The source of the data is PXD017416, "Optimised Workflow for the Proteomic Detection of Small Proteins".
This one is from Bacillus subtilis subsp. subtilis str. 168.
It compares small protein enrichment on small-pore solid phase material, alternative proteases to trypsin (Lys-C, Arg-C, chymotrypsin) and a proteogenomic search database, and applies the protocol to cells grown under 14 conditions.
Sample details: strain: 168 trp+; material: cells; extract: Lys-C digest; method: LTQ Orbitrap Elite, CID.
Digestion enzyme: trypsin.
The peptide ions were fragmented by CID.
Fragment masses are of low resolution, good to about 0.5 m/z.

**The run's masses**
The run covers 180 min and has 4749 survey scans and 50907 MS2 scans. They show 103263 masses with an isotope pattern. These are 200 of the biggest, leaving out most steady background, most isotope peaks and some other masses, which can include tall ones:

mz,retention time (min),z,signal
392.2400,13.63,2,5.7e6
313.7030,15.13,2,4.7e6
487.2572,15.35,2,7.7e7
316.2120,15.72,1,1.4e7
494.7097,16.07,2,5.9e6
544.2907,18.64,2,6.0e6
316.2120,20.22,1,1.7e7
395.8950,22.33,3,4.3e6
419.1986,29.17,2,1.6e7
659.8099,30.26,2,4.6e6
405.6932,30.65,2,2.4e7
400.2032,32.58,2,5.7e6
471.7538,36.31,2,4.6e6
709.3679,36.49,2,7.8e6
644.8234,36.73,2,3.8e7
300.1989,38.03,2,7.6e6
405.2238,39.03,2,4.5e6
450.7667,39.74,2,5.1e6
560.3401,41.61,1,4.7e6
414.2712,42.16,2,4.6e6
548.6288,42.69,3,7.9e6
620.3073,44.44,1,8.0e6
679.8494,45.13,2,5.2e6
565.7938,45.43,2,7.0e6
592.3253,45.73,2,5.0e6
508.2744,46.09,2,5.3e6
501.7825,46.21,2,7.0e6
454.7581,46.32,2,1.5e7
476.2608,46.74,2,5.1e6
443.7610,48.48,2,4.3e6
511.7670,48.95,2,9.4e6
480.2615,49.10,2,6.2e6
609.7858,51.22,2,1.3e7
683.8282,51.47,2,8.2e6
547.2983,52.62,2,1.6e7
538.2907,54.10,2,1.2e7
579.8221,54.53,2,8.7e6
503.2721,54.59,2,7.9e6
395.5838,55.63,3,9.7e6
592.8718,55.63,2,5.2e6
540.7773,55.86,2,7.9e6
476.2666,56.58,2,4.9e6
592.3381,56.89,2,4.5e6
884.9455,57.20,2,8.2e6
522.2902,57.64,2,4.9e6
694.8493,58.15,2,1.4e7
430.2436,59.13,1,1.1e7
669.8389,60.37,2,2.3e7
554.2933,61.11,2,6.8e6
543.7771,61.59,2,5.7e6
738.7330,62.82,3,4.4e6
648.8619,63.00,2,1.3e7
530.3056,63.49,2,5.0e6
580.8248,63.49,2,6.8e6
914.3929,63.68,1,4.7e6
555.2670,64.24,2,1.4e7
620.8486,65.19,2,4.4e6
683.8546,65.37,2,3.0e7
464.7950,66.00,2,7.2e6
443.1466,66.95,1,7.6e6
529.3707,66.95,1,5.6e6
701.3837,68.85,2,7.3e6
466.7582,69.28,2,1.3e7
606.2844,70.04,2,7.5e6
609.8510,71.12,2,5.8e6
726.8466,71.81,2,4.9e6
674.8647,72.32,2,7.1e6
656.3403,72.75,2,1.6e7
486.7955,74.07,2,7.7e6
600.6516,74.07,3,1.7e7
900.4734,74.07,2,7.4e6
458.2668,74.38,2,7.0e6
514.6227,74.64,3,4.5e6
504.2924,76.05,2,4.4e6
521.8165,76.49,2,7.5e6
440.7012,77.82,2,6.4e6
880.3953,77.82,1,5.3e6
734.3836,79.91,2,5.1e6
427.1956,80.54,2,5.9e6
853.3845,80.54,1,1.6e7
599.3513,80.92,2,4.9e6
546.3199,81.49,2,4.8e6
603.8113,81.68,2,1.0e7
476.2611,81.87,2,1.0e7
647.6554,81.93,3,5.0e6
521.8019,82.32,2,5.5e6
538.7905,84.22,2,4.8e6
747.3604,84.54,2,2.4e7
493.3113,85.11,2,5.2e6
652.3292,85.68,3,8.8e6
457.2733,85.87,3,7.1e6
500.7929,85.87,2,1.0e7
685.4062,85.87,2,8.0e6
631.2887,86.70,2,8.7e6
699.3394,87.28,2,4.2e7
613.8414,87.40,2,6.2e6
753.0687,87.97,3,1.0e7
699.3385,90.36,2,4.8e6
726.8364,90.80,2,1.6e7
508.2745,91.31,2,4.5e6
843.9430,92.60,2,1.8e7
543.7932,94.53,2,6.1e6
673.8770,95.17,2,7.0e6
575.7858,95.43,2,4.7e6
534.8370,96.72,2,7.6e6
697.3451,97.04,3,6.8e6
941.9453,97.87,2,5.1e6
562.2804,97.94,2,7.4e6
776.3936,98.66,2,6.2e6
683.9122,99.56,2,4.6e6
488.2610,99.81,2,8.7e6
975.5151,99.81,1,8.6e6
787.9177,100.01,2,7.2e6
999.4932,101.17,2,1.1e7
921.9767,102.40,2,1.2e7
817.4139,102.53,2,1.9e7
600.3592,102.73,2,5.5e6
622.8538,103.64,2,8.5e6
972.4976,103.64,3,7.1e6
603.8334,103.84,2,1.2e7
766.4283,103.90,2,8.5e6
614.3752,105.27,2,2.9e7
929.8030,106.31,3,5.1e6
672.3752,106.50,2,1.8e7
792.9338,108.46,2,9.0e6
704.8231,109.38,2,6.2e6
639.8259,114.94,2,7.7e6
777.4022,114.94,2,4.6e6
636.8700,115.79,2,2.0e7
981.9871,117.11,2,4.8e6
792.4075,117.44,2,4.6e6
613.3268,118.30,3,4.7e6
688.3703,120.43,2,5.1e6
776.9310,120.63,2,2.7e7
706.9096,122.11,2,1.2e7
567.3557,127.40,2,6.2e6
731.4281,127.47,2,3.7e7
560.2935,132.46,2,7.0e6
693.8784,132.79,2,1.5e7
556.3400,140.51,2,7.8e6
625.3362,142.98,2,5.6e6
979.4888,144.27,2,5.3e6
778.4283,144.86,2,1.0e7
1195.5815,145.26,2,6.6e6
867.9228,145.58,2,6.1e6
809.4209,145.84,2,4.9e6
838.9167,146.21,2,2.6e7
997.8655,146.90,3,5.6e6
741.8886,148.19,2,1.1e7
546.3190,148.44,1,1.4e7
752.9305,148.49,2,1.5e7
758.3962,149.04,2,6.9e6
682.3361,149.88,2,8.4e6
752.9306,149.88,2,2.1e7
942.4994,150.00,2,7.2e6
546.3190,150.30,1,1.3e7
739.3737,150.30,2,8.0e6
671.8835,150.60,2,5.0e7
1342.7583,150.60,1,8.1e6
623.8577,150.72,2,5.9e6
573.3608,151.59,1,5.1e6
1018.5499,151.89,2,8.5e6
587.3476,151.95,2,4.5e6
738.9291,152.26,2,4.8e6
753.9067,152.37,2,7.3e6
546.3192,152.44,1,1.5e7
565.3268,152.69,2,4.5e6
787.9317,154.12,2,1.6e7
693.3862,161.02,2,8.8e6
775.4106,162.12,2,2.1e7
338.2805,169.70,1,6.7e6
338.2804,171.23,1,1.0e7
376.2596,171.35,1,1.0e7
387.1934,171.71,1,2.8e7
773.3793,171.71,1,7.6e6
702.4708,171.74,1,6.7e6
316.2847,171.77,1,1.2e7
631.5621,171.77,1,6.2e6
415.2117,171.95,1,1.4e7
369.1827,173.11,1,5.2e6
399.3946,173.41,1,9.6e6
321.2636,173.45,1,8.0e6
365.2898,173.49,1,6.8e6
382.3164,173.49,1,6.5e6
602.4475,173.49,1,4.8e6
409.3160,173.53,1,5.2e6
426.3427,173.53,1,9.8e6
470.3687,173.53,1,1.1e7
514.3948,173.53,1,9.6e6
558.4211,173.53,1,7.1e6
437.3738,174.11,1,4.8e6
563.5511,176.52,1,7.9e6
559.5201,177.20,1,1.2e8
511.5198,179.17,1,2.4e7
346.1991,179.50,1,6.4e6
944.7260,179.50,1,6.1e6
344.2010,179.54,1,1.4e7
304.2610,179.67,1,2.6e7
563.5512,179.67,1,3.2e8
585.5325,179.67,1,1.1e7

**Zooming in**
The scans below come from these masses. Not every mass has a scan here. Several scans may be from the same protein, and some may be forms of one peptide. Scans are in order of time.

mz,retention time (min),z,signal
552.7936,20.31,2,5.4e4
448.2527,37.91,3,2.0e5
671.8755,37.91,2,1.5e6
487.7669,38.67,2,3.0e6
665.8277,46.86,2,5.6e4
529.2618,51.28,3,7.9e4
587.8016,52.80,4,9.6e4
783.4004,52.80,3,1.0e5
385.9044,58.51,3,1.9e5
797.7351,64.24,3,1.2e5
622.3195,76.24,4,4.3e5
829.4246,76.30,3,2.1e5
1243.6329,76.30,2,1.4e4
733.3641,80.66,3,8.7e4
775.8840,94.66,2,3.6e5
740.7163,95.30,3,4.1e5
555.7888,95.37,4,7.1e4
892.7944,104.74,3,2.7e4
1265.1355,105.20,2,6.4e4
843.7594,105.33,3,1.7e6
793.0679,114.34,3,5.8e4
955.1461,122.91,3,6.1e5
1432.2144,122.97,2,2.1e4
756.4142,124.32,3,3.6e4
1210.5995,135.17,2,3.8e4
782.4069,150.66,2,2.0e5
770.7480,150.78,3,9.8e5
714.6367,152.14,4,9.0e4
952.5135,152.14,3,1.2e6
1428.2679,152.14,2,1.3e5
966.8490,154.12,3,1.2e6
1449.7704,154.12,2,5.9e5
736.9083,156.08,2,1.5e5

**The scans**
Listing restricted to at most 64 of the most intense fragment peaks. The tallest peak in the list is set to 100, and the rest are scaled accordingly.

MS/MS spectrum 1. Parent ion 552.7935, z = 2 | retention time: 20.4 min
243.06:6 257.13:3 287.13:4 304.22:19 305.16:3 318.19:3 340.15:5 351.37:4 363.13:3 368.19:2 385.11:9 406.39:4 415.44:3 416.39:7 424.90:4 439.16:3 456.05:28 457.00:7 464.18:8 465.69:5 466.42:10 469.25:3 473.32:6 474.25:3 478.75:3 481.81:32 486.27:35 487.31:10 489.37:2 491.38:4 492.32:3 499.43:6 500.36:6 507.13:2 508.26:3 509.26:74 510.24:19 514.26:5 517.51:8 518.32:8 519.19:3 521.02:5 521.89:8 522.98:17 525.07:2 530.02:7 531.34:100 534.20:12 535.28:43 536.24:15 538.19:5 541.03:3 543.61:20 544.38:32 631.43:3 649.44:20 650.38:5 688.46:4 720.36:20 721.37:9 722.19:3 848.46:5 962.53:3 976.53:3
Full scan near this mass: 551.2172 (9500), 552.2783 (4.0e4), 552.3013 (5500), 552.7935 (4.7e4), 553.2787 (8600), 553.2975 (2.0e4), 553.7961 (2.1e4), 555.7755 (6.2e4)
Peptide matches:
* [Carbamyl]-VNQAYPNKK | fairly high, 90%
Protein: Uncharacterized phosphatase PhoE (phoE, O07617)
Explained peaks: [(368.19, "b3-NH3"), (385.11, "b3"), (439.16, "b4-NH3"), (456.05, "b4"), (457.00, "b4 13C"), (469.25, "y4-NH3"), (481.81, "y8++"), (486.27, "y4"), (487.31, "y4 13C"), (543.61, "prec-H2O++"), (649.44, "y5"), (650.38, "y5 13C"), (720.36, "y6"), (721.37, "y6 13C"), (848.46, "y7"), (962.53, "y8")]

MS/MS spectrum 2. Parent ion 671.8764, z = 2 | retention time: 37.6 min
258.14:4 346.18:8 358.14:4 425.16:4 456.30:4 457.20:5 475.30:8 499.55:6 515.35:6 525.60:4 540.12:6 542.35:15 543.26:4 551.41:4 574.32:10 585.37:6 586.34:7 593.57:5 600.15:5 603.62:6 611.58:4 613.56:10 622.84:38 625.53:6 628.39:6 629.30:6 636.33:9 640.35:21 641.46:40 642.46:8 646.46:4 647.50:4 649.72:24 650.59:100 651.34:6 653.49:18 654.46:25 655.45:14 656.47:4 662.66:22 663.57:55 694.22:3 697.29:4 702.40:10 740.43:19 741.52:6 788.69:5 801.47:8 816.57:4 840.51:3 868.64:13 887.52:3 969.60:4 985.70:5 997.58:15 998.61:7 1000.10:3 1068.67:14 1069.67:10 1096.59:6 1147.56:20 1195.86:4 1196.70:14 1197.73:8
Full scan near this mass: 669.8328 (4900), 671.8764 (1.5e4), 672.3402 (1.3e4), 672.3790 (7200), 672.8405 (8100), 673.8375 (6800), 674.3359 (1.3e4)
Peptide matches:
* [Carbamyl]-TGRAIVVQEAQK | medium, 80%
* something else | very low, 20%
Protein: Pyruvate dehydrogenase E1 component subunit beta (pdhB, P21882), if the peptide is right
Explained peaks: [(258.14, "y2-NH3"), (346.18, "y3"), (358.14, "b3"), (457.20, "y4-H2O"), (475.30, "y4"), (542.35, "b5"), (543.26, "b5 13C"), (585.37, "y5-H2O"), (586.34, "y5-NH3"), (641.46, "b6"), (642.46, "b6 13C"), (702.40, "y6"), (740.43, "b7"), (741.52, "b7 13C"), (801.47, "y7"), (840.51, "a8"), (868.64, "b8"), (969.60, "a9"), (985.70, "y9"), (997.58, "b9"), (998.61, "b9 13C"), (1068.67, "b10"), (1069.67, "b10 13C"), (1196.70, "b11"), (1197.73, "b11 13C")]

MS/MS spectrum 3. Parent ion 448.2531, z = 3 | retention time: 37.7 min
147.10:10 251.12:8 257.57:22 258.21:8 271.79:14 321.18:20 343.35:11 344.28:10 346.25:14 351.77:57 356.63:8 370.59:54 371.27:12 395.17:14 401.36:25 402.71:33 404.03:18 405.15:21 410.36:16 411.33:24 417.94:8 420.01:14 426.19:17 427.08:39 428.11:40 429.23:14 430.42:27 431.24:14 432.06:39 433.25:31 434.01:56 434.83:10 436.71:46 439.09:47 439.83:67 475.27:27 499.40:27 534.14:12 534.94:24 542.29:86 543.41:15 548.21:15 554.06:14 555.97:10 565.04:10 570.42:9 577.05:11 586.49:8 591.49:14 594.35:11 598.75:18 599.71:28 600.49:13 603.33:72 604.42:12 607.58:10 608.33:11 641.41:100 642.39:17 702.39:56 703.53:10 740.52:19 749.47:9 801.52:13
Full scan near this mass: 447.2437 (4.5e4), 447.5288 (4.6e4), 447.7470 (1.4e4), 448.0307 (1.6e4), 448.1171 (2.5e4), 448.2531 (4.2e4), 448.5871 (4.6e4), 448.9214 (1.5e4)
Peptide matches:
* [Carbamyl]-TGRAIVVQEAQK | medium, 80%
* something else | very low, 20%
Protein: Pyruvate dehydrogenase E1 component subunit beta (pdhB, P21882), if the peptide is right
Explained peaks: [(147.10, "y1"), (271.79, "b5++"), (321.18, "b6++"), (346.25, "y3"), (351.77, "y6++"), (370.59, "b7++"), (401.36, "y7++"), (475.27, "y4"), (499.40, "b9++"), (534.94, "b10++"), (542.29, "b5"), (543.41, "b5 13C"), (598.75, "b11++"), (603.33, "y5"), (604.42, "y5 13C"), (641.41, "b6"), (642.39, "b6 13C"), (702.39, "y6"), (703.53, "y6 13C"), (740.52, "b7"), (801.52, "y7")]

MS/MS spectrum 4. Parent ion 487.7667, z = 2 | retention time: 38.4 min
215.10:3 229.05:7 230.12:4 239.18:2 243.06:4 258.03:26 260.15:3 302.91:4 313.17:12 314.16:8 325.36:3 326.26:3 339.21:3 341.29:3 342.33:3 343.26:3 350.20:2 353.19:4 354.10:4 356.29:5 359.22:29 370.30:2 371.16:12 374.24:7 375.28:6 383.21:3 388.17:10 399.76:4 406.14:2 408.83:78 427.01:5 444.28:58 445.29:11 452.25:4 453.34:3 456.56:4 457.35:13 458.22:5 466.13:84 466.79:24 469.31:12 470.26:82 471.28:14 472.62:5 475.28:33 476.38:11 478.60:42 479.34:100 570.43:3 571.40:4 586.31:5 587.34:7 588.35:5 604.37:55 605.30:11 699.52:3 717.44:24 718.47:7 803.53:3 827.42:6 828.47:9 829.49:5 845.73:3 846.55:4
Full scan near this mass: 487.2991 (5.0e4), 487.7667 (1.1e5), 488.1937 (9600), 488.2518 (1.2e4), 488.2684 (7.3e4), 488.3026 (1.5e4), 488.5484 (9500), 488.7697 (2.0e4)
Peptide matches:
* [Carbamyl]-DVLETARK | medium, 80%
* something else | very low, 20%
Protein: Pyruvate dehydrogenase E1 component subunit beta (pdhB, P21882), if the peptide is right
Explained peaks: [(258.03, "b2"), (353.19, "b3-H2O"), (356.29, "y3-H2O"), (359.22, "y6++"), (371.16, "b3"), (374.24, "y3"), (408.83, "y7++"), (457.35, "y4-H2O"), (475.28, "y4"), (476.38, "y4 13C"), (478.60, "prec-H2O++"), (586.31, "y5-H2O"), (587.34, "y5-NH3"), (604.37, "y5"), (605.30, "y5 13C"), (717.44, "y6"), (718.47, "y6 13C"), (828.47, "b7"), (829.49, "b7 13C")]

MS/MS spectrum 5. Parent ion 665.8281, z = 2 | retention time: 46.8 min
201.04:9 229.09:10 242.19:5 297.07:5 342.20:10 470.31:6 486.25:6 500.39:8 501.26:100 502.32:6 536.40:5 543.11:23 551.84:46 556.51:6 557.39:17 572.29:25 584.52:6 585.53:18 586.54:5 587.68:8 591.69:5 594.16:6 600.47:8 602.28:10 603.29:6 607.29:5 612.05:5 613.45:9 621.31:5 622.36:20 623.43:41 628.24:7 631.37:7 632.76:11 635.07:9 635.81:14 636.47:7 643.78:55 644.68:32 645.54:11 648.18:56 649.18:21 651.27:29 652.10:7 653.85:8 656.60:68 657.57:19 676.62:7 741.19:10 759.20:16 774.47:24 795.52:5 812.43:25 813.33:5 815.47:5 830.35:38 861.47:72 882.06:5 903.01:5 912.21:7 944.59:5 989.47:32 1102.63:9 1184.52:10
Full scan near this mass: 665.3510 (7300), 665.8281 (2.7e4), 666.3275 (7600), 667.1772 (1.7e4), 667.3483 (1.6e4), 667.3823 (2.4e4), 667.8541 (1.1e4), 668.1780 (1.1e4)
Peptide matches:
* DILQSDSAPQEK | high, 99%
Protein: Protein phosphatase PrpC (prpC, O34779)
Explained peaks: [(201.04, "a2"), (229.09, "b2"), (342.20, "b3"), (470.31, "b4"), (501.26, "y4"), (502.32, "y4 13C"), (551.84, "y10++"), (557.39, "b5"), (572.29, "y5"), (656.60, "prec-H2O++"), (759.20, "b7"), (774.47, "y7"), (812.43, "b8-H2O"), (830.35, "b8"), (861.47, "y8"), (989.47, "y9"), (1102.63, "y10"), (1184.52, "b11")]

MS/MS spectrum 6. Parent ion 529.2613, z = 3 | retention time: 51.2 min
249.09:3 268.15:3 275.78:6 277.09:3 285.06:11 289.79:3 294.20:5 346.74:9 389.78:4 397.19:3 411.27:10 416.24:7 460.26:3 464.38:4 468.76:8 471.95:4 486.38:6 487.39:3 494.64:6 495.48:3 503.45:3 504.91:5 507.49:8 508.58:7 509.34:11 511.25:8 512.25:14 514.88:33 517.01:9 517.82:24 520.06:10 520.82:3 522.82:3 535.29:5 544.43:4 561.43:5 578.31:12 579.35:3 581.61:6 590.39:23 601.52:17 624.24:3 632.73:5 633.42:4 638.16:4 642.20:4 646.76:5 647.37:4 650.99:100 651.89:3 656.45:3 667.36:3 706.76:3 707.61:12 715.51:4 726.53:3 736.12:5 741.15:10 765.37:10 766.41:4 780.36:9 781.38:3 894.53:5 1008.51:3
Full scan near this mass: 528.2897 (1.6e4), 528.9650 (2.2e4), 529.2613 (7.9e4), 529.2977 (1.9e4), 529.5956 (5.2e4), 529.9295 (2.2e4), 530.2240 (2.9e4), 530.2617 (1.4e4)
Peptide matches:
* [Carbamyl]-IRQHNEDDAGIFK | fairly high, 85%
* something else | very low, 15%
Protein: Protein phosphatase PrpC (prpC, O34779)
Explained peaks: [(285.06, "a2"), (294.20, "y2"), (346.74, "b5++"), (411.27, "b6++"), (464.38, "y4"), (468.76, "b7++"), (504.91, "y9++"), (535.29, "y5"), (578.31, "b4"), (579.35, "b4 13C"), (590.39, "b10++"), (646.76, "b11++"), (715.51, "y12++"), (765.37, "y7"), (766.41, "y7 13C"), (894.53, "y8"), (1008.51, "y9")]

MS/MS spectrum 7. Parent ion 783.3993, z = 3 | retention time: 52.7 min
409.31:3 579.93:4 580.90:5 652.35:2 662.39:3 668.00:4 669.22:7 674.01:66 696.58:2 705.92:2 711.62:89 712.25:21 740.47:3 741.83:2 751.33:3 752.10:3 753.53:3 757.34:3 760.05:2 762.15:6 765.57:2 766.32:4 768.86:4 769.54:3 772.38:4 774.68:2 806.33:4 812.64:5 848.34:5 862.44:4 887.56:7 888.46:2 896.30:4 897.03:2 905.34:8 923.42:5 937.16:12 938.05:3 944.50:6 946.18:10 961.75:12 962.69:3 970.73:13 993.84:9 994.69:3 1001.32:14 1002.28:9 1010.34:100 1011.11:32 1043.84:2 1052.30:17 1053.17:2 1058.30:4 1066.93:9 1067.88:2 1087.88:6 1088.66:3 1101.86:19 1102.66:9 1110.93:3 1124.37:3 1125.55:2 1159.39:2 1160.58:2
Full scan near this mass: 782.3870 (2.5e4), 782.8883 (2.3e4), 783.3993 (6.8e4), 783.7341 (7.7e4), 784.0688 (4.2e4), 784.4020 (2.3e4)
Peptide matches:
* TDIPLNATGERQARETGEYVK | high, 99%
Protein: Uncharacterized phosphatase PhoE (phoE, O07617)
Explained peaks: [(674.01, "y18+++"), (711.62, "y19+++"), (812.64, "y14++"), (905.34, "y16++"), (961.75, "y17++ or b18-H2O++"), (970.73, "b18++"), (1001.32, "y18-H2O++ or y18-NH3++"), (1010.34, "y18++"), (1052.30, "b19++ or y9"), (1066.93, "y19++"), (1101.86, "b20++")]

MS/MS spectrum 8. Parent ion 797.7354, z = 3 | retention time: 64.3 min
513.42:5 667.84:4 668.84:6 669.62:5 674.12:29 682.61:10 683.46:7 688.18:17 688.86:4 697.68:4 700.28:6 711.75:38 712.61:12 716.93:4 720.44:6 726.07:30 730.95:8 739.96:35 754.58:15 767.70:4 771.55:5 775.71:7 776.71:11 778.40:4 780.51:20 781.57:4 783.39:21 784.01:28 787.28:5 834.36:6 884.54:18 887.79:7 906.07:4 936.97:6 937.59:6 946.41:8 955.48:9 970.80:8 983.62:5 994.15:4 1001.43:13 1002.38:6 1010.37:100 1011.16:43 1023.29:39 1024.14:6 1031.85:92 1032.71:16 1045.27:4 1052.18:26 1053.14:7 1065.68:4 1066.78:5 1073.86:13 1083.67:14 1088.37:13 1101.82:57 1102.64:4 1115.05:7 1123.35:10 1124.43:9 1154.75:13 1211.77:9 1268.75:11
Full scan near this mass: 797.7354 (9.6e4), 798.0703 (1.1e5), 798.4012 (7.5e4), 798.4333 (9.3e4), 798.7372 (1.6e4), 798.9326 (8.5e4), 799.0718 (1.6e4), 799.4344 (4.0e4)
Peptide matches: not identified

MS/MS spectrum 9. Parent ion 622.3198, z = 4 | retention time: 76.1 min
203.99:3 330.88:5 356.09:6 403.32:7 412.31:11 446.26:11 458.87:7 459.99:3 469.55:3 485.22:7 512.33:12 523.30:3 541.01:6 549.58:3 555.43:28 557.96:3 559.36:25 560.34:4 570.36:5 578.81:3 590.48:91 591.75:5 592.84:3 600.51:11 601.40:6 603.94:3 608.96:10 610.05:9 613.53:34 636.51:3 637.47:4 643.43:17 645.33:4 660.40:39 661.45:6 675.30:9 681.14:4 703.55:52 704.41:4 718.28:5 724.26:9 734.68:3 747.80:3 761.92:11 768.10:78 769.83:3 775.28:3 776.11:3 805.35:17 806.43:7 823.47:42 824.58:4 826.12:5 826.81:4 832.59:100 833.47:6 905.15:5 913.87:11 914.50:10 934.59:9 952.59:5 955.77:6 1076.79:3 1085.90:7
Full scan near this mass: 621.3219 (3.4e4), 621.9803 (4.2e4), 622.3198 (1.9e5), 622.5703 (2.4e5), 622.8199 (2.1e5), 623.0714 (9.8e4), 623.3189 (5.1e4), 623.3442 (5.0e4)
Peptide matches:
* LYRSFRQEVPEEEYTIELGK | high, 99%
Protein: Pyruvate dehydrogenase E1 component subunit beta (pdhB, P21882)
Explained peaks: [(412.31, "b6++ or y7++"), (446.26, "y4"), (512.33, "b12+++"), (555.43, "b13+++"), (559.36, "y5"), (560.34, "y5 13C"), (590.48, "b9++"), (643.43, "b15+++ or y6-NH3"), (660.40, "y6"), (661.45, "y6 13C"), (703.55, "b11++"), (724.26, "b17+++"), (761.92, "b18+++"), (768.10, "b12++"), (823.47, "y7 or b6"), (832.59, "y14++ or b13++"), (913.87, "b14++"), (934.59, "b7-NH3 or y8-H2O"), (952.59, "y8")]

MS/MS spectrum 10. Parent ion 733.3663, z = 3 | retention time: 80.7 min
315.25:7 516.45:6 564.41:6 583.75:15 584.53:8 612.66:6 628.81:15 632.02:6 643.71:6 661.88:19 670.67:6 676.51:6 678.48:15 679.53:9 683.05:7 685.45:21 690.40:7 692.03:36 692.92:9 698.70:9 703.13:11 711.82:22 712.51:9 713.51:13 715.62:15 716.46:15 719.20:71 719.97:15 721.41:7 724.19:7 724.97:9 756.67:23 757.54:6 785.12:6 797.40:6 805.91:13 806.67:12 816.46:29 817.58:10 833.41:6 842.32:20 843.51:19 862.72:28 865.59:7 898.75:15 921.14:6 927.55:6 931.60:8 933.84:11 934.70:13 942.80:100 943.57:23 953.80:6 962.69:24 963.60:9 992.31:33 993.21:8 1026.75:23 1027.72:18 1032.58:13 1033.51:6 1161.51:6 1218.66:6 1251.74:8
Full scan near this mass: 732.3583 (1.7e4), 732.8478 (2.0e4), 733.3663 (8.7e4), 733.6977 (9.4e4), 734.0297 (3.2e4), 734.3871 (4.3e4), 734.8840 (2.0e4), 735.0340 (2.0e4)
Peptide matches:
* [Carbamyl]-TAVC[Carbamidomethyl]LVRHGETDWNLQQK | fairly high, 85%
* something else | very low, 15%
Protein: Uncharacterized phosphatase PhoE (phoE, O07617)
Explained peaks: [(315.25, "b3"), (516.45, "y4"), (583.75, "b10++"), (628.81, "y15+++"), (661.88, "y16+++"), (678.48, "y11++"), (683.05, "b12-H2O++"), (685.45, "y17+++"), (692.03, "b12++"), (756.67, "y12++"), (785.12, "b13++"), (805.91, "y13++"), (816.46, "y6"), (817.58, "y6 13C"), (842.32, "b14++"), (862.72, "y14++"), (898.75, "b15++"), (931.60, "y7"), (942.80, "y15++"), (962.69, "b16++"), (992.31, "y16++"), (1026.75, "b17++"), (1032.58, "y8"), (1033.51, "y8 13C"), (1161.51, "y9"), (1218.66, "y10")]

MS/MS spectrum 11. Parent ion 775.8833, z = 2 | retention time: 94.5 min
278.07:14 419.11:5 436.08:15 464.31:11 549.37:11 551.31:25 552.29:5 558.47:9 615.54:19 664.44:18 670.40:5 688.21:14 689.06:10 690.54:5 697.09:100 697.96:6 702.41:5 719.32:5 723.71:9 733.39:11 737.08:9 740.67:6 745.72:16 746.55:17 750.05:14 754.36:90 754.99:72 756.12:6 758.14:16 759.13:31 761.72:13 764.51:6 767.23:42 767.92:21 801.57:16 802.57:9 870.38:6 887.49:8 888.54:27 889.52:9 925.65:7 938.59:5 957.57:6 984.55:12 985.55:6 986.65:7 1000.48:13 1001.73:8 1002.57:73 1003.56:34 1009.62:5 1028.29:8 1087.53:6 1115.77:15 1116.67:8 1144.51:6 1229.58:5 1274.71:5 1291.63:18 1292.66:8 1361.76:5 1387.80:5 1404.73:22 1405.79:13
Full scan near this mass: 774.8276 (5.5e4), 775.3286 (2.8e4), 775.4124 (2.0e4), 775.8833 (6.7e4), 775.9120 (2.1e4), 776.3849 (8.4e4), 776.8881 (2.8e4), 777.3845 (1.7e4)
Peptide matches:
* [Carbamyl]-DYNINSHLSGFIK | fairly high, 85%
* something else | very low, 15%
Protein: Uncharacterized phosphatase PhoE (phoE, O07617)
Explained peaks: [(419.11, "b3-NH3"), (436.08, "b3 or y8-H2O++"), (464.31, "y4"), (549.37, "b4"), (551.31, "y5"), (552.29, "y5 13C"), (558.47, "y10++"), (615.54, "y11++"), (664.44, "y6"), (697.09, "y12++"), (733.39, "b6-NH3"), (767.23, "prec-H2O++"), (801.57, "y7"), (802.57, "y7 13C"), (870.38, "b7-NH3"), (887.49, "b7"), (888.54, "y8"), (889.52, "y8 13C"), (984.55, "y9-H2O"), (1000.48, "b8"), (1002.57, "y9"), (1003.56, "y9 13C"), (1087.53, "b9"), (1115.77, "y10"), (1116.67, "y10 13C"), (1144.51, "b10"), (1229.58, "y11"), (1274.71, "b11-NH3"), (1291.63, "b11"), (1292.66, "b11 13C"), (1387.80, "b12-NH3"), (1404.73, "b12"), (1405.79, "b12 13C")]

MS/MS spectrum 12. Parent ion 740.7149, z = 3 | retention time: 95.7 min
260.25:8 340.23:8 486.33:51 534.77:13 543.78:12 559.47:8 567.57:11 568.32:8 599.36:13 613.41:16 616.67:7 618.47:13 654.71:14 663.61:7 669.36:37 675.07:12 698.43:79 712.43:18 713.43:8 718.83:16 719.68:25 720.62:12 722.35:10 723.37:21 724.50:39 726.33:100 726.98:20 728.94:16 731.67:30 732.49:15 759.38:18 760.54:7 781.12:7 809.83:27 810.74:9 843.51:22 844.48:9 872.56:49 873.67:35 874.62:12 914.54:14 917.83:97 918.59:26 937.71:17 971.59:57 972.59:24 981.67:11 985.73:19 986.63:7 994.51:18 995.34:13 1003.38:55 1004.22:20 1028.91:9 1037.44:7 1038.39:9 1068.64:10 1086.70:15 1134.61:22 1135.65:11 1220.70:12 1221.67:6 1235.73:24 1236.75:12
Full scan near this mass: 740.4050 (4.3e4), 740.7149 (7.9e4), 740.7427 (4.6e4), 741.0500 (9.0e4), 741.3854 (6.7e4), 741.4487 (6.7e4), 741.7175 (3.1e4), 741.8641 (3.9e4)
Peptide matches:
* REGTDLSIITYGAMVHESLK | high, 99%
Protein: Pyruvate dehydrogenase E1 component subunit beta (pdhB, P21882)
Explained peaks: [(260.25, "y2"), (486.33, "y9++"), (543.78, "b10++"), (613.41, "y5"), (616.67, "b11-H2O++"), (618.47, "y11++"), (675.07, "y12++"), (712.43, "y6"), (713.43, "y6 13C"), (731.67, "y13++"), (759.38, "b7"), (760.54, "b7 13C"), (843.51, "y7"), (844.48, "y7 13C"), (872.56, "b8"), (873.67, "b8 13C"), (914.54, "y8"), (937.71, "b17++"), (971.59, "y9"), (972.59, "y9 13C"), (985.73, "b9"), (986.63, "b9 13C"), (1037.44, "b19++"), (1068.64, "b10-H2O"), (1086.70, "b10"), (1134.61, "y10"), (1135.65, "y10 13C"), (1235.73, "y11"), (1236.75, "y11 13C")]

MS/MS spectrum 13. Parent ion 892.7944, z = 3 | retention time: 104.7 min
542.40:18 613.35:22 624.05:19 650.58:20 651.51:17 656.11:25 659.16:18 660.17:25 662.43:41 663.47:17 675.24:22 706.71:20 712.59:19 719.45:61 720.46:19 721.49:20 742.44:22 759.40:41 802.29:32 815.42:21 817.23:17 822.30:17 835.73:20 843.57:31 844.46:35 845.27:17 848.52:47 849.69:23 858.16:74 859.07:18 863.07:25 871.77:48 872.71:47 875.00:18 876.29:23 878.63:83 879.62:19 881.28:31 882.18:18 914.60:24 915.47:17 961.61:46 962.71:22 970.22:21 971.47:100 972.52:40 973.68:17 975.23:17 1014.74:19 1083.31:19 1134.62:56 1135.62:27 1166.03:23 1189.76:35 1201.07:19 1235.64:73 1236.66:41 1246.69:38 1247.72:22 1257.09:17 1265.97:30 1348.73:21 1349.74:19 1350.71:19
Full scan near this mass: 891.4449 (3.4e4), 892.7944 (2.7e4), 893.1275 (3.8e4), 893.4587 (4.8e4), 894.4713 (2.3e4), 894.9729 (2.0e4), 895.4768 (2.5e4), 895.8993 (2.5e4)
Peptide matches:
* QC[Carbamidomethyl]RTNVPNIYAIGDIIEGPPLAHK | medium, 80%
* something else | very low, 20%
Protein: Dihydrolipoyl dehydrogenase (pdhD, P21880), if the peptide is right
Explained peaks: [(542.40, "b9++"), (624.05, "y12++ or b10++"), (662.43, "y6"), (663.47, "y6 13C"), (719.45, "y7"), (720.46, "y7 13C"), (759.40, "b6"), (802.29, "b14++"), (848.52, "y8"), (849.69, "y8 13C"), (961.61, "y9"), (962.71, "y9 13C"), (1189.76, "y11"), (1246.69, "y12"), (1247.72, "y12 13C"), (1265.97, "b23++ or y23-H2O++")]

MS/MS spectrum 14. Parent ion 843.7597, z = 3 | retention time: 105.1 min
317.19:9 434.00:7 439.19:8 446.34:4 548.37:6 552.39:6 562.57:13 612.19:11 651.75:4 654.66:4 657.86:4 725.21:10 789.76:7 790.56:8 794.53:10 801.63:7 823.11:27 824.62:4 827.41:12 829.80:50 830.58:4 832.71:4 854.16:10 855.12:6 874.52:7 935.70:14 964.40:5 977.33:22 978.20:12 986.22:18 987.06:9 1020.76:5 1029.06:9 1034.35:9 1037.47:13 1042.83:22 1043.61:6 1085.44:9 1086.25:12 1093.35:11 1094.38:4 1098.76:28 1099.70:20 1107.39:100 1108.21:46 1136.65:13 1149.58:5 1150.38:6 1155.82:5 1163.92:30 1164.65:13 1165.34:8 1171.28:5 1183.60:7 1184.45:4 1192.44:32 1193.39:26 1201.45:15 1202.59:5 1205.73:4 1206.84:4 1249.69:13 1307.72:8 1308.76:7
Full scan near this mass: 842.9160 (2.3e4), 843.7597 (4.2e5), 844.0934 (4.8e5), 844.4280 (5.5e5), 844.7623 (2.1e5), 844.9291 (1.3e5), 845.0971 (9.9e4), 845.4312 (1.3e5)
Relative to scan 9, this peptide measures about 43.01 Da heavier. Recurring here: scan 9's y4. Shifted by that mass, divided by the ion's charge: that scan's b9++ to 612.19, b11++ to 725.21, b14++ to 935.70.
Peptide matches:
* [Carbamyl]-LYRSFRQEVPEEEYTIELGK | medium, 70%
* something else | very low, 30%
Protein: Pyruvate dehydrogenase E1 component subunit beta (pdhB, P21882), if the peptide is right
Explained peaks: [(317.19, "y3"), (446.34, "y4"), (562.57, "b8++"), (612.19, "b9++"), (654.66, "y11++"), (725.21, "b11++"), (832.71, "y14++"), (854.16, "b13++"), (935.70, "b14++"), (986.22, "b15++"), (1042.83, "b16++"), (1107.39, "b17++"), (1163.92, "b18++"), (1192.44, "b19++"), (1205.73, "b9-NH3"), (1307.72, "y11"), (1308.76, "y11 13C")]

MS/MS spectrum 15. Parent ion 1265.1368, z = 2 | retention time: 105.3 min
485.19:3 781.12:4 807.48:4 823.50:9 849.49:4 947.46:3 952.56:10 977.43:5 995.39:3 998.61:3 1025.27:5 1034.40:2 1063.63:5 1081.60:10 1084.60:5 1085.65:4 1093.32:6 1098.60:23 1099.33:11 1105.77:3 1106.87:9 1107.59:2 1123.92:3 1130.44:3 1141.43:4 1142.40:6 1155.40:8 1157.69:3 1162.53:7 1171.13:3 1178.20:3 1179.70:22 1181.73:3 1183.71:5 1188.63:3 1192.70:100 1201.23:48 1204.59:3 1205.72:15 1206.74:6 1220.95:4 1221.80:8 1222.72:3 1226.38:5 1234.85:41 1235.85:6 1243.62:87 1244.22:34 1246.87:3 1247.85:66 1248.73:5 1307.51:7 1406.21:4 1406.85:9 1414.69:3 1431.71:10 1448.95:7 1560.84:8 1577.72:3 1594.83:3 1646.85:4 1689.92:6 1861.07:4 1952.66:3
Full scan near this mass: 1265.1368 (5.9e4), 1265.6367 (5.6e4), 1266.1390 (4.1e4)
Peptide matches: unassigned

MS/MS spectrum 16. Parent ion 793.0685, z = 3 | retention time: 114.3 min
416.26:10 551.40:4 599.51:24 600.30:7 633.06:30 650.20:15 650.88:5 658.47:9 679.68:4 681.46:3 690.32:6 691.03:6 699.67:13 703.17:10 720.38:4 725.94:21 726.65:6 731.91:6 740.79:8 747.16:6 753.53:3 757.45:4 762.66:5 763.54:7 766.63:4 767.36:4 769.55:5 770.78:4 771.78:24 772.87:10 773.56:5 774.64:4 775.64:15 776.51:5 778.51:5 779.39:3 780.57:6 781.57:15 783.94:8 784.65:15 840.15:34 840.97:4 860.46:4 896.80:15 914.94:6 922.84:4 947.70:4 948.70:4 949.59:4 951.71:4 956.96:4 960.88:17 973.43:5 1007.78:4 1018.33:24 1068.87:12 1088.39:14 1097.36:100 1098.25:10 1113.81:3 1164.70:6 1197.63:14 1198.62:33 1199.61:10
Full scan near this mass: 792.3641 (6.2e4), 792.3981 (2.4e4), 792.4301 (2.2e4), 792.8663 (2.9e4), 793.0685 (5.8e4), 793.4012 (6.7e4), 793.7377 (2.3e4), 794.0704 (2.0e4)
Peptide matches:
* ALGTDQLVSIDTRSFDIEPGDK | high, 99%
Protein: Protein phosphatase PrpC (prpC, O34779)
Explained peaks: [(416.26, "y4"), (633.06, "y11++"), (658.47, "y6"), (699.67, "b7"), (747.16, "y13++"), (773.56, "y7"), (780.57, "b8-H2O"), (781.57, "b8-NH3 or y14-H2O++"), (840.15, "y15++"), (860.46, "b16++"), (896.80, "y16++"), (960.88, "y17++"), (1018.33, "y18++"), (1068.87, "y19++"), (1097.36, "y20++"), (1113.81, "b11")]

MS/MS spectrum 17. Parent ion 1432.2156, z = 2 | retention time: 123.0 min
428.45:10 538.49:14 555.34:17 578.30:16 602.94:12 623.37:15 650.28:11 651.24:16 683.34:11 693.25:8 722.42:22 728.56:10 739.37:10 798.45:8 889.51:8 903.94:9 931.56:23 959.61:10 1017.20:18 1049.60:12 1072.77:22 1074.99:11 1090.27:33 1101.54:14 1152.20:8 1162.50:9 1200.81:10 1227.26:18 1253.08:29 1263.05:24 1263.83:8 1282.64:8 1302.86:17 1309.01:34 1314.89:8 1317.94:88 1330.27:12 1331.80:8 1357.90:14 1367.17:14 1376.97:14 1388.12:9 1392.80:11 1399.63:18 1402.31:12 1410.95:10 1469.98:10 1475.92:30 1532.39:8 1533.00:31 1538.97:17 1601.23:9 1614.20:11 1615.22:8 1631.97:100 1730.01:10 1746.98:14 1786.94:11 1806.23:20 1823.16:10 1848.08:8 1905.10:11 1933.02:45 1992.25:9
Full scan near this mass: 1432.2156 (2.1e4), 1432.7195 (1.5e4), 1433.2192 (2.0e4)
Peptide matches:
* NDENVLVFGEDVGVNGGVFRATEGLQK | fairly high, 90%
Protein: Pyruvate dehydrogenase E1 component subunit beta (pdhB, P21882)
Explained peaks: [(428.45, "y4-NH3"), (555.34, "b5-NH3"), (728.56, "y7-H2O"), (931.56, "b8"), (1049.60, "y9"), (1090.27, "y21++"), (1309.01, "y25-H2O++"), (1314.89, "b12-NH3"), (1317.94, "y25++"), (1331.80, "b12"), (1376.97, "y13"), (1475.92, "y14"), (1533.00, "y15"), (1631.97, "y16"), (1730.01, "y17-NH3"), (1746.98, "y17"), (1786.94, "a18"), (1933.02, "y19")]

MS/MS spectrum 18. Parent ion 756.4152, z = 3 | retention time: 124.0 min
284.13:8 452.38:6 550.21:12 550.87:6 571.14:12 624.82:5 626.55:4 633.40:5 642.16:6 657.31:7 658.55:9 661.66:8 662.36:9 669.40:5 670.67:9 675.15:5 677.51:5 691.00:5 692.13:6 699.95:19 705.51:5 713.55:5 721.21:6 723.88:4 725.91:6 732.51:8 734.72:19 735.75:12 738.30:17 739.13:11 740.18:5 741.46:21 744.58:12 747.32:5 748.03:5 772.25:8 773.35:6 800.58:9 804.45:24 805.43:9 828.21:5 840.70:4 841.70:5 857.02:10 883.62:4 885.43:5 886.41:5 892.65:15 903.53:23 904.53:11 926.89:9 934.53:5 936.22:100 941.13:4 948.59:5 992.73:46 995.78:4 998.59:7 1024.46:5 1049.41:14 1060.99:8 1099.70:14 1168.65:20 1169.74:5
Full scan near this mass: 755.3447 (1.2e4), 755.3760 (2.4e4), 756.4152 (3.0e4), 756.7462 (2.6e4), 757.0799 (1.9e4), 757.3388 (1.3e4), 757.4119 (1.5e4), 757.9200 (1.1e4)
Peptide matches:
* GLLISAIRDNDPVVFLEHMK | high, 99%
Protein: Pyruvate dehydrogenase E1 component subunit beta (pdhB, P21882)
Explained peaks: [(284.13, "b3"), (452.38, "y7++"), (633.40, "b12++"), (657.31, "y5"), (662.36, "y17+++"), (699.95, "y18+++"), (732.51, "b14++"), (800.58, "y13++"), (804.45, "y6"), (805.43, "y6 13C"), (857.02, "y14++"), (885.43, "y7-H2O"), (892.65, "y15++"), (903.53, "y7"), (904.53, "y7 13C"), (926.89, "b17++ or y16-H2O++"), (936.22, "y16++"), (992.73, "y17++"), (995.78, "b18++"), (1049.41, "y18++"), (1099.70, "y9"), (1168.65, "b11"), (1169.74, "b11 13C")]

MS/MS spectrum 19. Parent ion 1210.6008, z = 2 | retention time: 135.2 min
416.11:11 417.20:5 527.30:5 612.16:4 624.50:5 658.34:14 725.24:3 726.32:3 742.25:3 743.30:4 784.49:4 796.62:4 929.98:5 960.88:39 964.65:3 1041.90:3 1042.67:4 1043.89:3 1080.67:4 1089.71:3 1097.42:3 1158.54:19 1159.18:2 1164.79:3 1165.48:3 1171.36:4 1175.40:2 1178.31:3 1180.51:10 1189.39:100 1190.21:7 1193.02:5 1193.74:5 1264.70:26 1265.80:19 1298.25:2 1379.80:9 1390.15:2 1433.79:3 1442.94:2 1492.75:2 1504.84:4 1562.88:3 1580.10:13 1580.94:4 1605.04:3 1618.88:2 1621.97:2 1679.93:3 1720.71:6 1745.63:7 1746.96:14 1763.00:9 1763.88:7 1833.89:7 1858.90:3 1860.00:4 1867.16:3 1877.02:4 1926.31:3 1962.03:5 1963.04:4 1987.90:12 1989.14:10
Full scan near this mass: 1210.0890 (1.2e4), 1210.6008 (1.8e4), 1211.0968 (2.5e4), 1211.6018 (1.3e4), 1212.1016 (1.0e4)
Peptide matches: unidentified

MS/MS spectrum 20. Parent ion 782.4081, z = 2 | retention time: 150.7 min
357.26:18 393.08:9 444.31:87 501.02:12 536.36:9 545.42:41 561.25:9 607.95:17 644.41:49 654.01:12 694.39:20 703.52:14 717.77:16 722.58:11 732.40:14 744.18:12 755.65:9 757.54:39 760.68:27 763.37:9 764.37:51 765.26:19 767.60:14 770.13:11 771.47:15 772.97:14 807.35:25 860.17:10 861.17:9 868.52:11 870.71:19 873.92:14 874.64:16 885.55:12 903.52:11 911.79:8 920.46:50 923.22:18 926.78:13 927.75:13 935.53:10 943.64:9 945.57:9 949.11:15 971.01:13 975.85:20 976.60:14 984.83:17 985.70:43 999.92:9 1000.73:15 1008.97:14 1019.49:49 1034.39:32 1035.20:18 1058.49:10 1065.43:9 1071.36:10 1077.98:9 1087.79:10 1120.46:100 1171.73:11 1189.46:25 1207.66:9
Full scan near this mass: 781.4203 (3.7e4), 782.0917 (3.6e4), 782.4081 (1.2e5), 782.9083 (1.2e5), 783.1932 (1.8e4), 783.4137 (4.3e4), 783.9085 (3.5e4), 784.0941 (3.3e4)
Peptide matches:
* [Carbamyl]-DFSWDIIVTSPLK | fairly high, 90%
Protein: Uncharacterized phosphatase PhoE (phoE, O07617)
Explained peaks: [(357.26, "y3"), (393.08, "b3"), (444.31, "y4"), (545.42, "y5"), (561.25, "b4-H2O"), (644.41, "y6"), (694.39, "b5 or y12-H2O++"), (703.52, "y12++"), (757.54, "y7"), (807.35, "b6"), (870.71, "y8"), (920.46, "b7"), (985.70, "y9"), (1019.49, "b8"), (1120.46, "b9"), (1171.73, "y10"), (1207.66, "b10")]

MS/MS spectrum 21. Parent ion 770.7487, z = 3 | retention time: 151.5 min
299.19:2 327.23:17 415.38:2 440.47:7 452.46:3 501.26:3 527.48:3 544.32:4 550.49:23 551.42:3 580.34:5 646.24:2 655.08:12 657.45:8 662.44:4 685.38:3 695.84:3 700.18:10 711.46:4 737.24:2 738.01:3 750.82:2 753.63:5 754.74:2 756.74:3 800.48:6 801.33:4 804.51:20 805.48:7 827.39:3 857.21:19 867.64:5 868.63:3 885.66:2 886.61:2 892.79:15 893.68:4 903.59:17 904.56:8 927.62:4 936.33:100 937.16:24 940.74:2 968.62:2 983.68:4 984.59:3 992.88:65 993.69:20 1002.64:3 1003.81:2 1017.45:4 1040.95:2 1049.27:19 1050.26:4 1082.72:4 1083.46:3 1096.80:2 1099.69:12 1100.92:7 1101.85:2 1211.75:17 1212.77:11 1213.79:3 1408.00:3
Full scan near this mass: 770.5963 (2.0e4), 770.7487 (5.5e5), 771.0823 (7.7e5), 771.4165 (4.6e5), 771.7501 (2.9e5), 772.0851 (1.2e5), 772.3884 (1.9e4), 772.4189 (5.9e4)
Relative to scan 18, this peptide measures about 43.00 Da heavier. The peaks in common include that scan's y9, y13++, y14++, y15++, y16++, y17++, y18++ and y18+++. Shifted by that mass, divided by the ion's charge: that scan's b3 to 327.23, b11 to 1211.75, b12++ to 655.08.
Peptide matches:
* [Carbamyl]-GLLISAIRDNDPVVFLEHMK | fairly high, 90%
Protein: Pyruvate dehydrogenase E1 component subunit beta (pdhB, P21882)
Explained peaks: [(327.23, "b3"), (415.38, "y3"), (440.47, "b4"), (452.46, "y7++"), (527.48, "b5"), (544.32, "y4"), (550.49, "y9++"), (655.08, "b12++"), (657.45, "y5"), (700.18, "y18+++"), (711.46, "b7"), (800.48, "y13++"), (804.51, "y6"), (805.48, "y6 13C"), (857.21, "y14++"), (867.64, "b8"), (868.63, "b8 13C"), (885.66, "y7-H2O"), (892.79, "y15++"), (903.59, "y7"), (904.56, "y7 13C"), (936.33, "y16++"), (992.88, "y17++"), (1002.64, "y8"), (1003.81, "y8 13C"), (1049.27, "y18++"), (1099.69, "y9"), (1211.75, "b11"), (1212.77, "b11 13C"), (1408.00, "b13")]

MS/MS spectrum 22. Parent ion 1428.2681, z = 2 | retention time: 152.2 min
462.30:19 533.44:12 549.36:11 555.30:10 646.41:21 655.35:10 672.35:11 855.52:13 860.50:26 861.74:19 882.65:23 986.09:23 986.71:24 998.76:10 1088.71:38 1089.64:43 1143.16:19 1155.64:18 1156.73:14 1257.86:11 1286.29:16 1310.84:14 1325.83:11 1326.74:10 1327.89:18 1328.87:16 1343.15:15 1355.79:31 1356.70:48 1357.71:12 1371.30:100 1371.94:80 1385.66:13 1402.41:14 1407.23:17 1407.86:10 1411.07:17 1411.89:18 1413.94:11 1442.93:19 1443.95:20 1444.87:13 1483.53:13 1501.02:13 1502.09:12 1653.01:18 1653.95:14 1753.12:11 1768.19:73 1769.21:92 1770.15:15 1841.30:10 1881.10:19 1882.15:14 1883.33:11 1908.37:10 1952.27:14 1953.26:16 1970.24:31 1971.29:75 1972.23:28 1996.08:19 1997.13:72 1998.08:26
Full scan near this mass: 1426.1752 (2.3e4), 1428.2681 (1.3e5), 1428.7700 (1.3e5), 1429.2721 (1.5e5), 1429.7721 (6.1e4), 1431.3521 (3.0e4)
Peptide matches:
* DGISAEVVDLRTVSPLDIDTIIASVEK | fairly high, 90%
Protein: Pyruvate dehydrogenase E1 component subunit beta (pdhB, P21882)
Explained peaks: [(462.30, "y4"), (533.44, "y5"), (555.30, "b6-H2O"), (646.41, "y6"), (655.35, "b7-NH3"), (672.35, "b7"), (860.50, "y8"), (998.76, "b19++"), (1088.71, "y10"), (1155.64, "b11"), (1156.73, "b11 13C"), (1355.79, "b13"), (1413.94, "y13"), (1442.93, "b14"), (1443.95, "b14 13C"), (1501.02, "y14"), (1502.09, "y14 13C"), (1653.01, "b16"), (1653.95, "b16 13C"), (1768.19, "b17"), (1769.21, "b17 13C"), (1881.10, "b18"), (1882.15, "b18 13C"), (1952.27, "y18-H2O"), (1953.26, "y18-H2O 13C"), (1970.24, "y18"), (1996.08, "b19")]

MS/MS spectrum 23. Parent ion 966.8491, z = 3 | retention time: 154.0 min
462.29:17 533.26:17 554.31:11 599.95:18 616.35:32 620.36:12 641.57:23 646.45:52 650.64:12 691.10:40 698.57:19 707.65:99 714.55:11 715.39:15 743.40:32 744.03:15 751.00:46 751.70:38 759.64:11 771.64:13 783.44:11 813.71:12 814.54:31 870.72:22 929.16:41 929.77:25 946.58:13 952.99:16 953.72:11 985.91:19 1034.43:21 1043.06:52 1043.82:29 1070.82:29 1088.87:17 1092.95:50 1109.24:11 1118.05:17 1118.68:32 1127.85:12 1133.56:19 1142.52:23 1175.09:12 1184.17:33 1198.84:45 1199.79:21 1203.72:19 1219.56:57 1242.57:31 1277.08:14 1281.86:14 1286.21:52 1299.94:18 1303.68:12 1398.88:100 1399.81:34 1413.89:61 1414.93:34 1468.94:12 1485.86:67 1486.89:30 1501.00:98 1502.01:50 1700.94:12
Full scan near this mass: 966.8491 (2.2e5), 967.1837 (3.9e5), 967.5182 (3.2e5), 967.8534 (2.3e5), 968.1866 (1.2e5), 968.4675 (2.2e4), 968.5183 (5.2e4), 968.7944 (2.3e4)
Relative to scan 22, the neutral mass is about 43.00 Da heavier. The peaks in common include scan 22's y4, y5, y6, y13 and y14. Moved by the same mass: that scan's b7 to 715.39, b11 to 1198.84, b13 to 1398.88, b14 to 1485.86.
Peptide matches:
* [Carbamyl]-DGISAEVVDLRTVSPLDIDTIIASVEK | medium, 75%
* something else | very low, 25%
Protein: Pyruvate dehydrogenase E1 component subunit beta (pdhB, P21882), if the peptide is right
Explained peaks: [(462.29, "y4"), (533.26, "y5"), (599.95, "b11++"), (616.35, "b6"), (646.45, "y6"), (650.64, "b12++"), (691.10, "b13-H2O++"), (698.57, "y13-H2O++"), (707.65, "y13++"), (715.39, "b7"), (743.40, "b14++"), (751.00, "y14++"), (759.64, "y7"), (814.54, "b8"), (929.16, "y17++"), (953.72, "b18-H2O++"), (985.91, "y18++"), (1043.06, "y19++"), (1070.82, "b20++"), (1092.95, "y20++"), (1142.52, "y21++"), (1198.84, "b11"), (1199.79, "b11 13C"), (1203.72, "y11"), (1219.56, "b23++"), (1242.57, "y23++"), (1398.88, "b13"), (1399.81, "b13 13C"), (1413.89, "y13"), (1414.93, "y13 13C"), (1485.86, "b14"), (1486.89, "b14 13C"), (1501.00, "y14"), (1502.01, "y14 13C"), (1700.94, "y16")]

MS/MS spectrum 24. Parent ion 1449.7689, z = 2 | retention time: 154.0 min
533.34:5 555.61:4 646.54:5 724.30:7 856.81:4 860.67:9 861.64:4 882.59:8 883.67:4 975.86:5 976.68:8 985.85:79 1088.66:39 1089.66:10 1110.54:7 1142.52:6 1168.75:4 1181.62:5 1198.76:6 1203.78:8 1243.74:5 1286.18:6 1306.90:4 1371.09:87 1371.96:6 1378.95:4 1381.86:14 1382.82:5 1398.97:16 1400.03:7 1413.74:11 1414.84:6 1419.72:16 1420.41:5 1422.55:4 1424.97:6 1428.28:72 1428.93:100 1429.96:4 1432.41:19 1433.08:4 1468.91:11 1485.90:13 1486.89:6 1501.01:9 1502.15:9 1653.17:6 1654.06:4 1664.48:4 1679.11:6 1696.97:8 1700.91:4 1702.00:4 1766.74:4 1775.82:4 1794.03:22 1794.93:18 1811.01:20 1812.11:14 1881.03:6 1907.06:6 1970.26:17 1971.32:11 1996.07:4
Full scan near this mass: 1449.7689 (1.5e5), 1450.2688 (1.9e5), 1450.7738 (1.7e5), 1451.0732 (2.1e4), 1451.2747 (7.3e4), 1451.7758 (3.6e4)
Relative to scan 22, this peptide measures about 43.00 Da heavier. The peaks in common include scan 22's y5, y6, y8, y10, y13, y14 and y18. Shifted by that mass: scan 22's b11 to 1198.76, b13 to 1398.97, b14 to 1485.90, b17 to 1811.01.
Peptide matches:
* [Carbamyl]-DGISAEVVDLRTVSPLDIDTIIASVEK | medium, 80%
* something else | very low, 20%
Protein: Pyruvate dehydrogenase E1 component subunit beta (pdhB, P21882), if the peptide is right
Explained peaks: [(533.34, "y5"), (646.54, "y6"), (860.67, "y8"), (861.64, "y8 13C"), (975.86, "y9"), (976.68, "y18-H2O++"), (985.85, "y18++"), (1088.66, "y10"), (1089.66, "y10 13C"), (1142.52, "y21++"), (1181.62, "b11-NH3"), (1198.76, "b11"), (1203.78, "y11"), (1371.09, "y26++"), (1381.86, "b13-NH3"), (1382.82, "b13-NH3 13C"), (1398.97, "b13"), (1400.03, "b13 13C"), (1413.74, "y13"), (1414.84, "y13 13C"), (1468.91, "b14-NH3"), (1485.90, "b14"), (1486.89, "b14 13C"), (1501.01, "y14"), (1502.15, "y14 13C"), (1679.11, "b16-NH3"), (1794.03, "b17-NH3"), (1794.93, "b17-NH3 13C"), (1811.01, "b17"), (1812.11, "b17 13C"), (1907.06, "b18-NH3"), (1970.26, "y18"), (1971.32, "y18 13C")]

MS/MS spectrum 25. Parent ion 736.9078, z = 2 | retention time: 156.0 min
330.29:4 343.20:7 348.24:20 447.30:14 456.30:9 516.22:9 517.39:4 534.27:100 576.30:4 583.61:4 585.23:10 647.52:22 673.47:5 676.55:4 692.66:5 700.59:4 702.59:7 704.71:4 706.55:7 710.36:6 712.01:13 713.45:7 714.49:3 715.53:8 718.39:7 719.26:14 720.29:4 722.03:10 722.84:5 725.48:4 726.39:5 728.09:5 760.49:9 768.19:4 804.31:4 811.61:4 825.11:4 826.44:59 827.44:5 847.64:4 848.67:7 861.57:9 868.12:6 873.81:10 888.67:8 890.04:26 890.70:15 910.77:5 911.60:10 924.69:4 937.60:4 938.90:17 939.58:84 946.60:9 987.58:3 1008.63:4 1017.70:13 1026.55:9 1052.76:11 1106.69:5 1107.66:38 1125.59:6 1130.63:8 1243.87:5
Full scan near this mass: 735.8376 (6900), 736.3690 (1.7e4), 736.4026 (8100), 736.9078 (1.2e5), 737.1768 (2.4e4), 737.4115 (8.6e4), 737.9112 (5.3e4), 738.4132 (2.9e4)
Peptide matches:
* [Carbamyl]-WLIEQILSVNSK | fairly high, 90%
Protein: Protein phosphatase PrpC (prpC, O34779)
Explained peaks: [(330.29, "y3-H2O"), (343.20, "b2"), (348.24, "y3"), (447.30, "y4"), (456.30, "b3"), (516.22, "y5-H2O"), (534.27, "y5"), (585.23, "b4"), (647.52, "y6"), (713.45, "b5"), (714.49, "b5 13C"), (728.09, "prec-H2O++"), (760.49, "y7"), (826.44, "b6"), (827.44, "b6 13C"), (888.67, "y8"), (911.60, "a7"), (939.58, "b7"), (1008.63, "b8-H2O"), (1017.70, "y9"), (1026.55, "b8"), (1107.66, "b9-H2O"), (1125.59, "b9"), (1130.63, "y10"), (1243.87, "y11")]

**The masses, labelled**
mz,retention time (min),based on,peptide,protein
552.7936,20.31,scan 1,[Carbamyl]-VNQAYPNKK,phoE
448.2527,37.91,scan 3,[Carbamyl]-TGRAIVVQEAQK (uncertain),"pdhB, if the peptide is right"
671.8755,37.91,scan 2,[Carbamyl]-TGRAIVVQEAQK (uncertain),"pdhB, if the peptide is right"
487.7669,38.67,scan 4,[Carbamyl]-DVLETARK (uncertain),"pdhB, if the peptide is right"
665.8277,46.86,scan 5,DILQSDSAPQEK,prpC
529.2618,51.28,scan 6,[Carbamyl]-IRQHNEDDAGIFK,prpC
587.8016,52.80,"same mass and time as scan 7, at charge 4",TDIPLNATGERQARETGEYVK,phoE
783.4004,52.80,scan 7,TDIPLNATGERQARETGEYVK,phoE
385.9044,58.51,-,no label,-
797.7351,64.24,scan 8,no label,-
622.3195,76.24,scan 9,LYRSFRQEVPEEEYTIELGK,pdhB
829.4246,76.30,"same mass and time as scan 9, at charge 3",LYRSFRQEVPEEEYTIELGK,pdhB
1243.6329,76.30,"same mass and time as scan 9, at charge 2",LYRSFRQEVPEEEYTIELGK,pdhB
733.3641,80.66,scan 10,[Carbamyl]-TAVC[Carbamidomethyl]LVRHGETDWNLQQK,phoE
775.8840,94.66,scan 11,[Carbamyl]-DYNINSHLSGFIK,phoE
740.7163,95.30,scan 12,REGTDLSIITYGAMVHESLK,pdhB
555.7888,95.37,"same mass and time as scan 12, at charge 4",REGTDLSIITYGAMVHESLK,pdhB
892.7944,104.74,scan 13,QC[Carbamidomethyl]RTNVPNIYAIGDIIEGPPLAHK (uncertain),"pdhD, if the peptide is right"
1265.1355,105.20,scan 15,no label,-
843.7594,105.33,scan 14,[Carbamyl]-LYRSFRQEVPEEEYTIELGK (uncertain),"pdhB, if the peptide is right"
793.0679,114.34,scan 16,ALGTDQLVSIDTRSFDIEPGDK,prpC
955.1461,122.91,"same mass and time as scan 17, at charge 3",NDENVLVFGEDVGVNGGVFRATEGLQK,pdhB
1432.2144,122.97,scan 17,NDENVLVFGEDVGVNGGVFRATEGLQK,pdhB
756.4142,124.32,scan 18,GLLISAIRDNDPVVFLEHMK,pdhB
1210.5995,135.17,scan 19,no label,-
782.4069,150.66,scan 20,[Carbamyl]-DFSWDIIVTSPLK,phoE
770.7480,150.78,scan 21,[Carbamyl]-GLLISAIRDNDPVVFLEHMK,pdhB
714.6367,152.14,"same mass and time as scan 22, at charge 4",DGISAEVVDLRTVSPLDIDTIIASVEK,pdhB
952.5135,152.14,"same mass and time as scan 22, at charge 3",DGISAEVVDLRTVSPLDIDTIIASVEK,pdhB
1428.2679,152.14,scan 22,DGISAEVVDLRTVSPLDIDTIIASVEK,pdhB
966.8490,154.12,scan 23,[Carbamyl]-DGISAEVVDLRTVSPLDIDTIIASVEK (uncertain),"pdhB, if the peptide is right"
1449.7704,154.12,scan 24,[Carbamyl]-DGISAEVVDLRTVSPLDIDTIIASVEK (uncertain),"pdhB, if the peptide is right"
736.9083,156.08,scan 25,[Carbamyl]-WLIEQILSVNSK,prpC

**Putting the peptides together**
- Scans 1, 7, 10, 11 and 20: 5 peptides of Uncharacterized phosphatase PhoE (phoE, O07617). These scans cover residues 2-19, 24-57, 125-133 and 181-193 of its 193 residues.
- Scans 5, 6, 16 and 25: 4 peptides of Protein phosphatase PrpC (prpC, O34779). These scans cover residues 12-24, 75-86, 168-189 and 208-219 of its 254 residues.
- Scans 9, 12, 17, 18, 21 and 22: 5 peptides of Pyruvate dehydrogenase E1 component subunit beta (pdhB, P21882). These scans cover residues 20-46, 156-195, 200-219 and 227-253 of its 325 residues. Scans 2, 3, 4, 14, 23 and 24 may belong here too.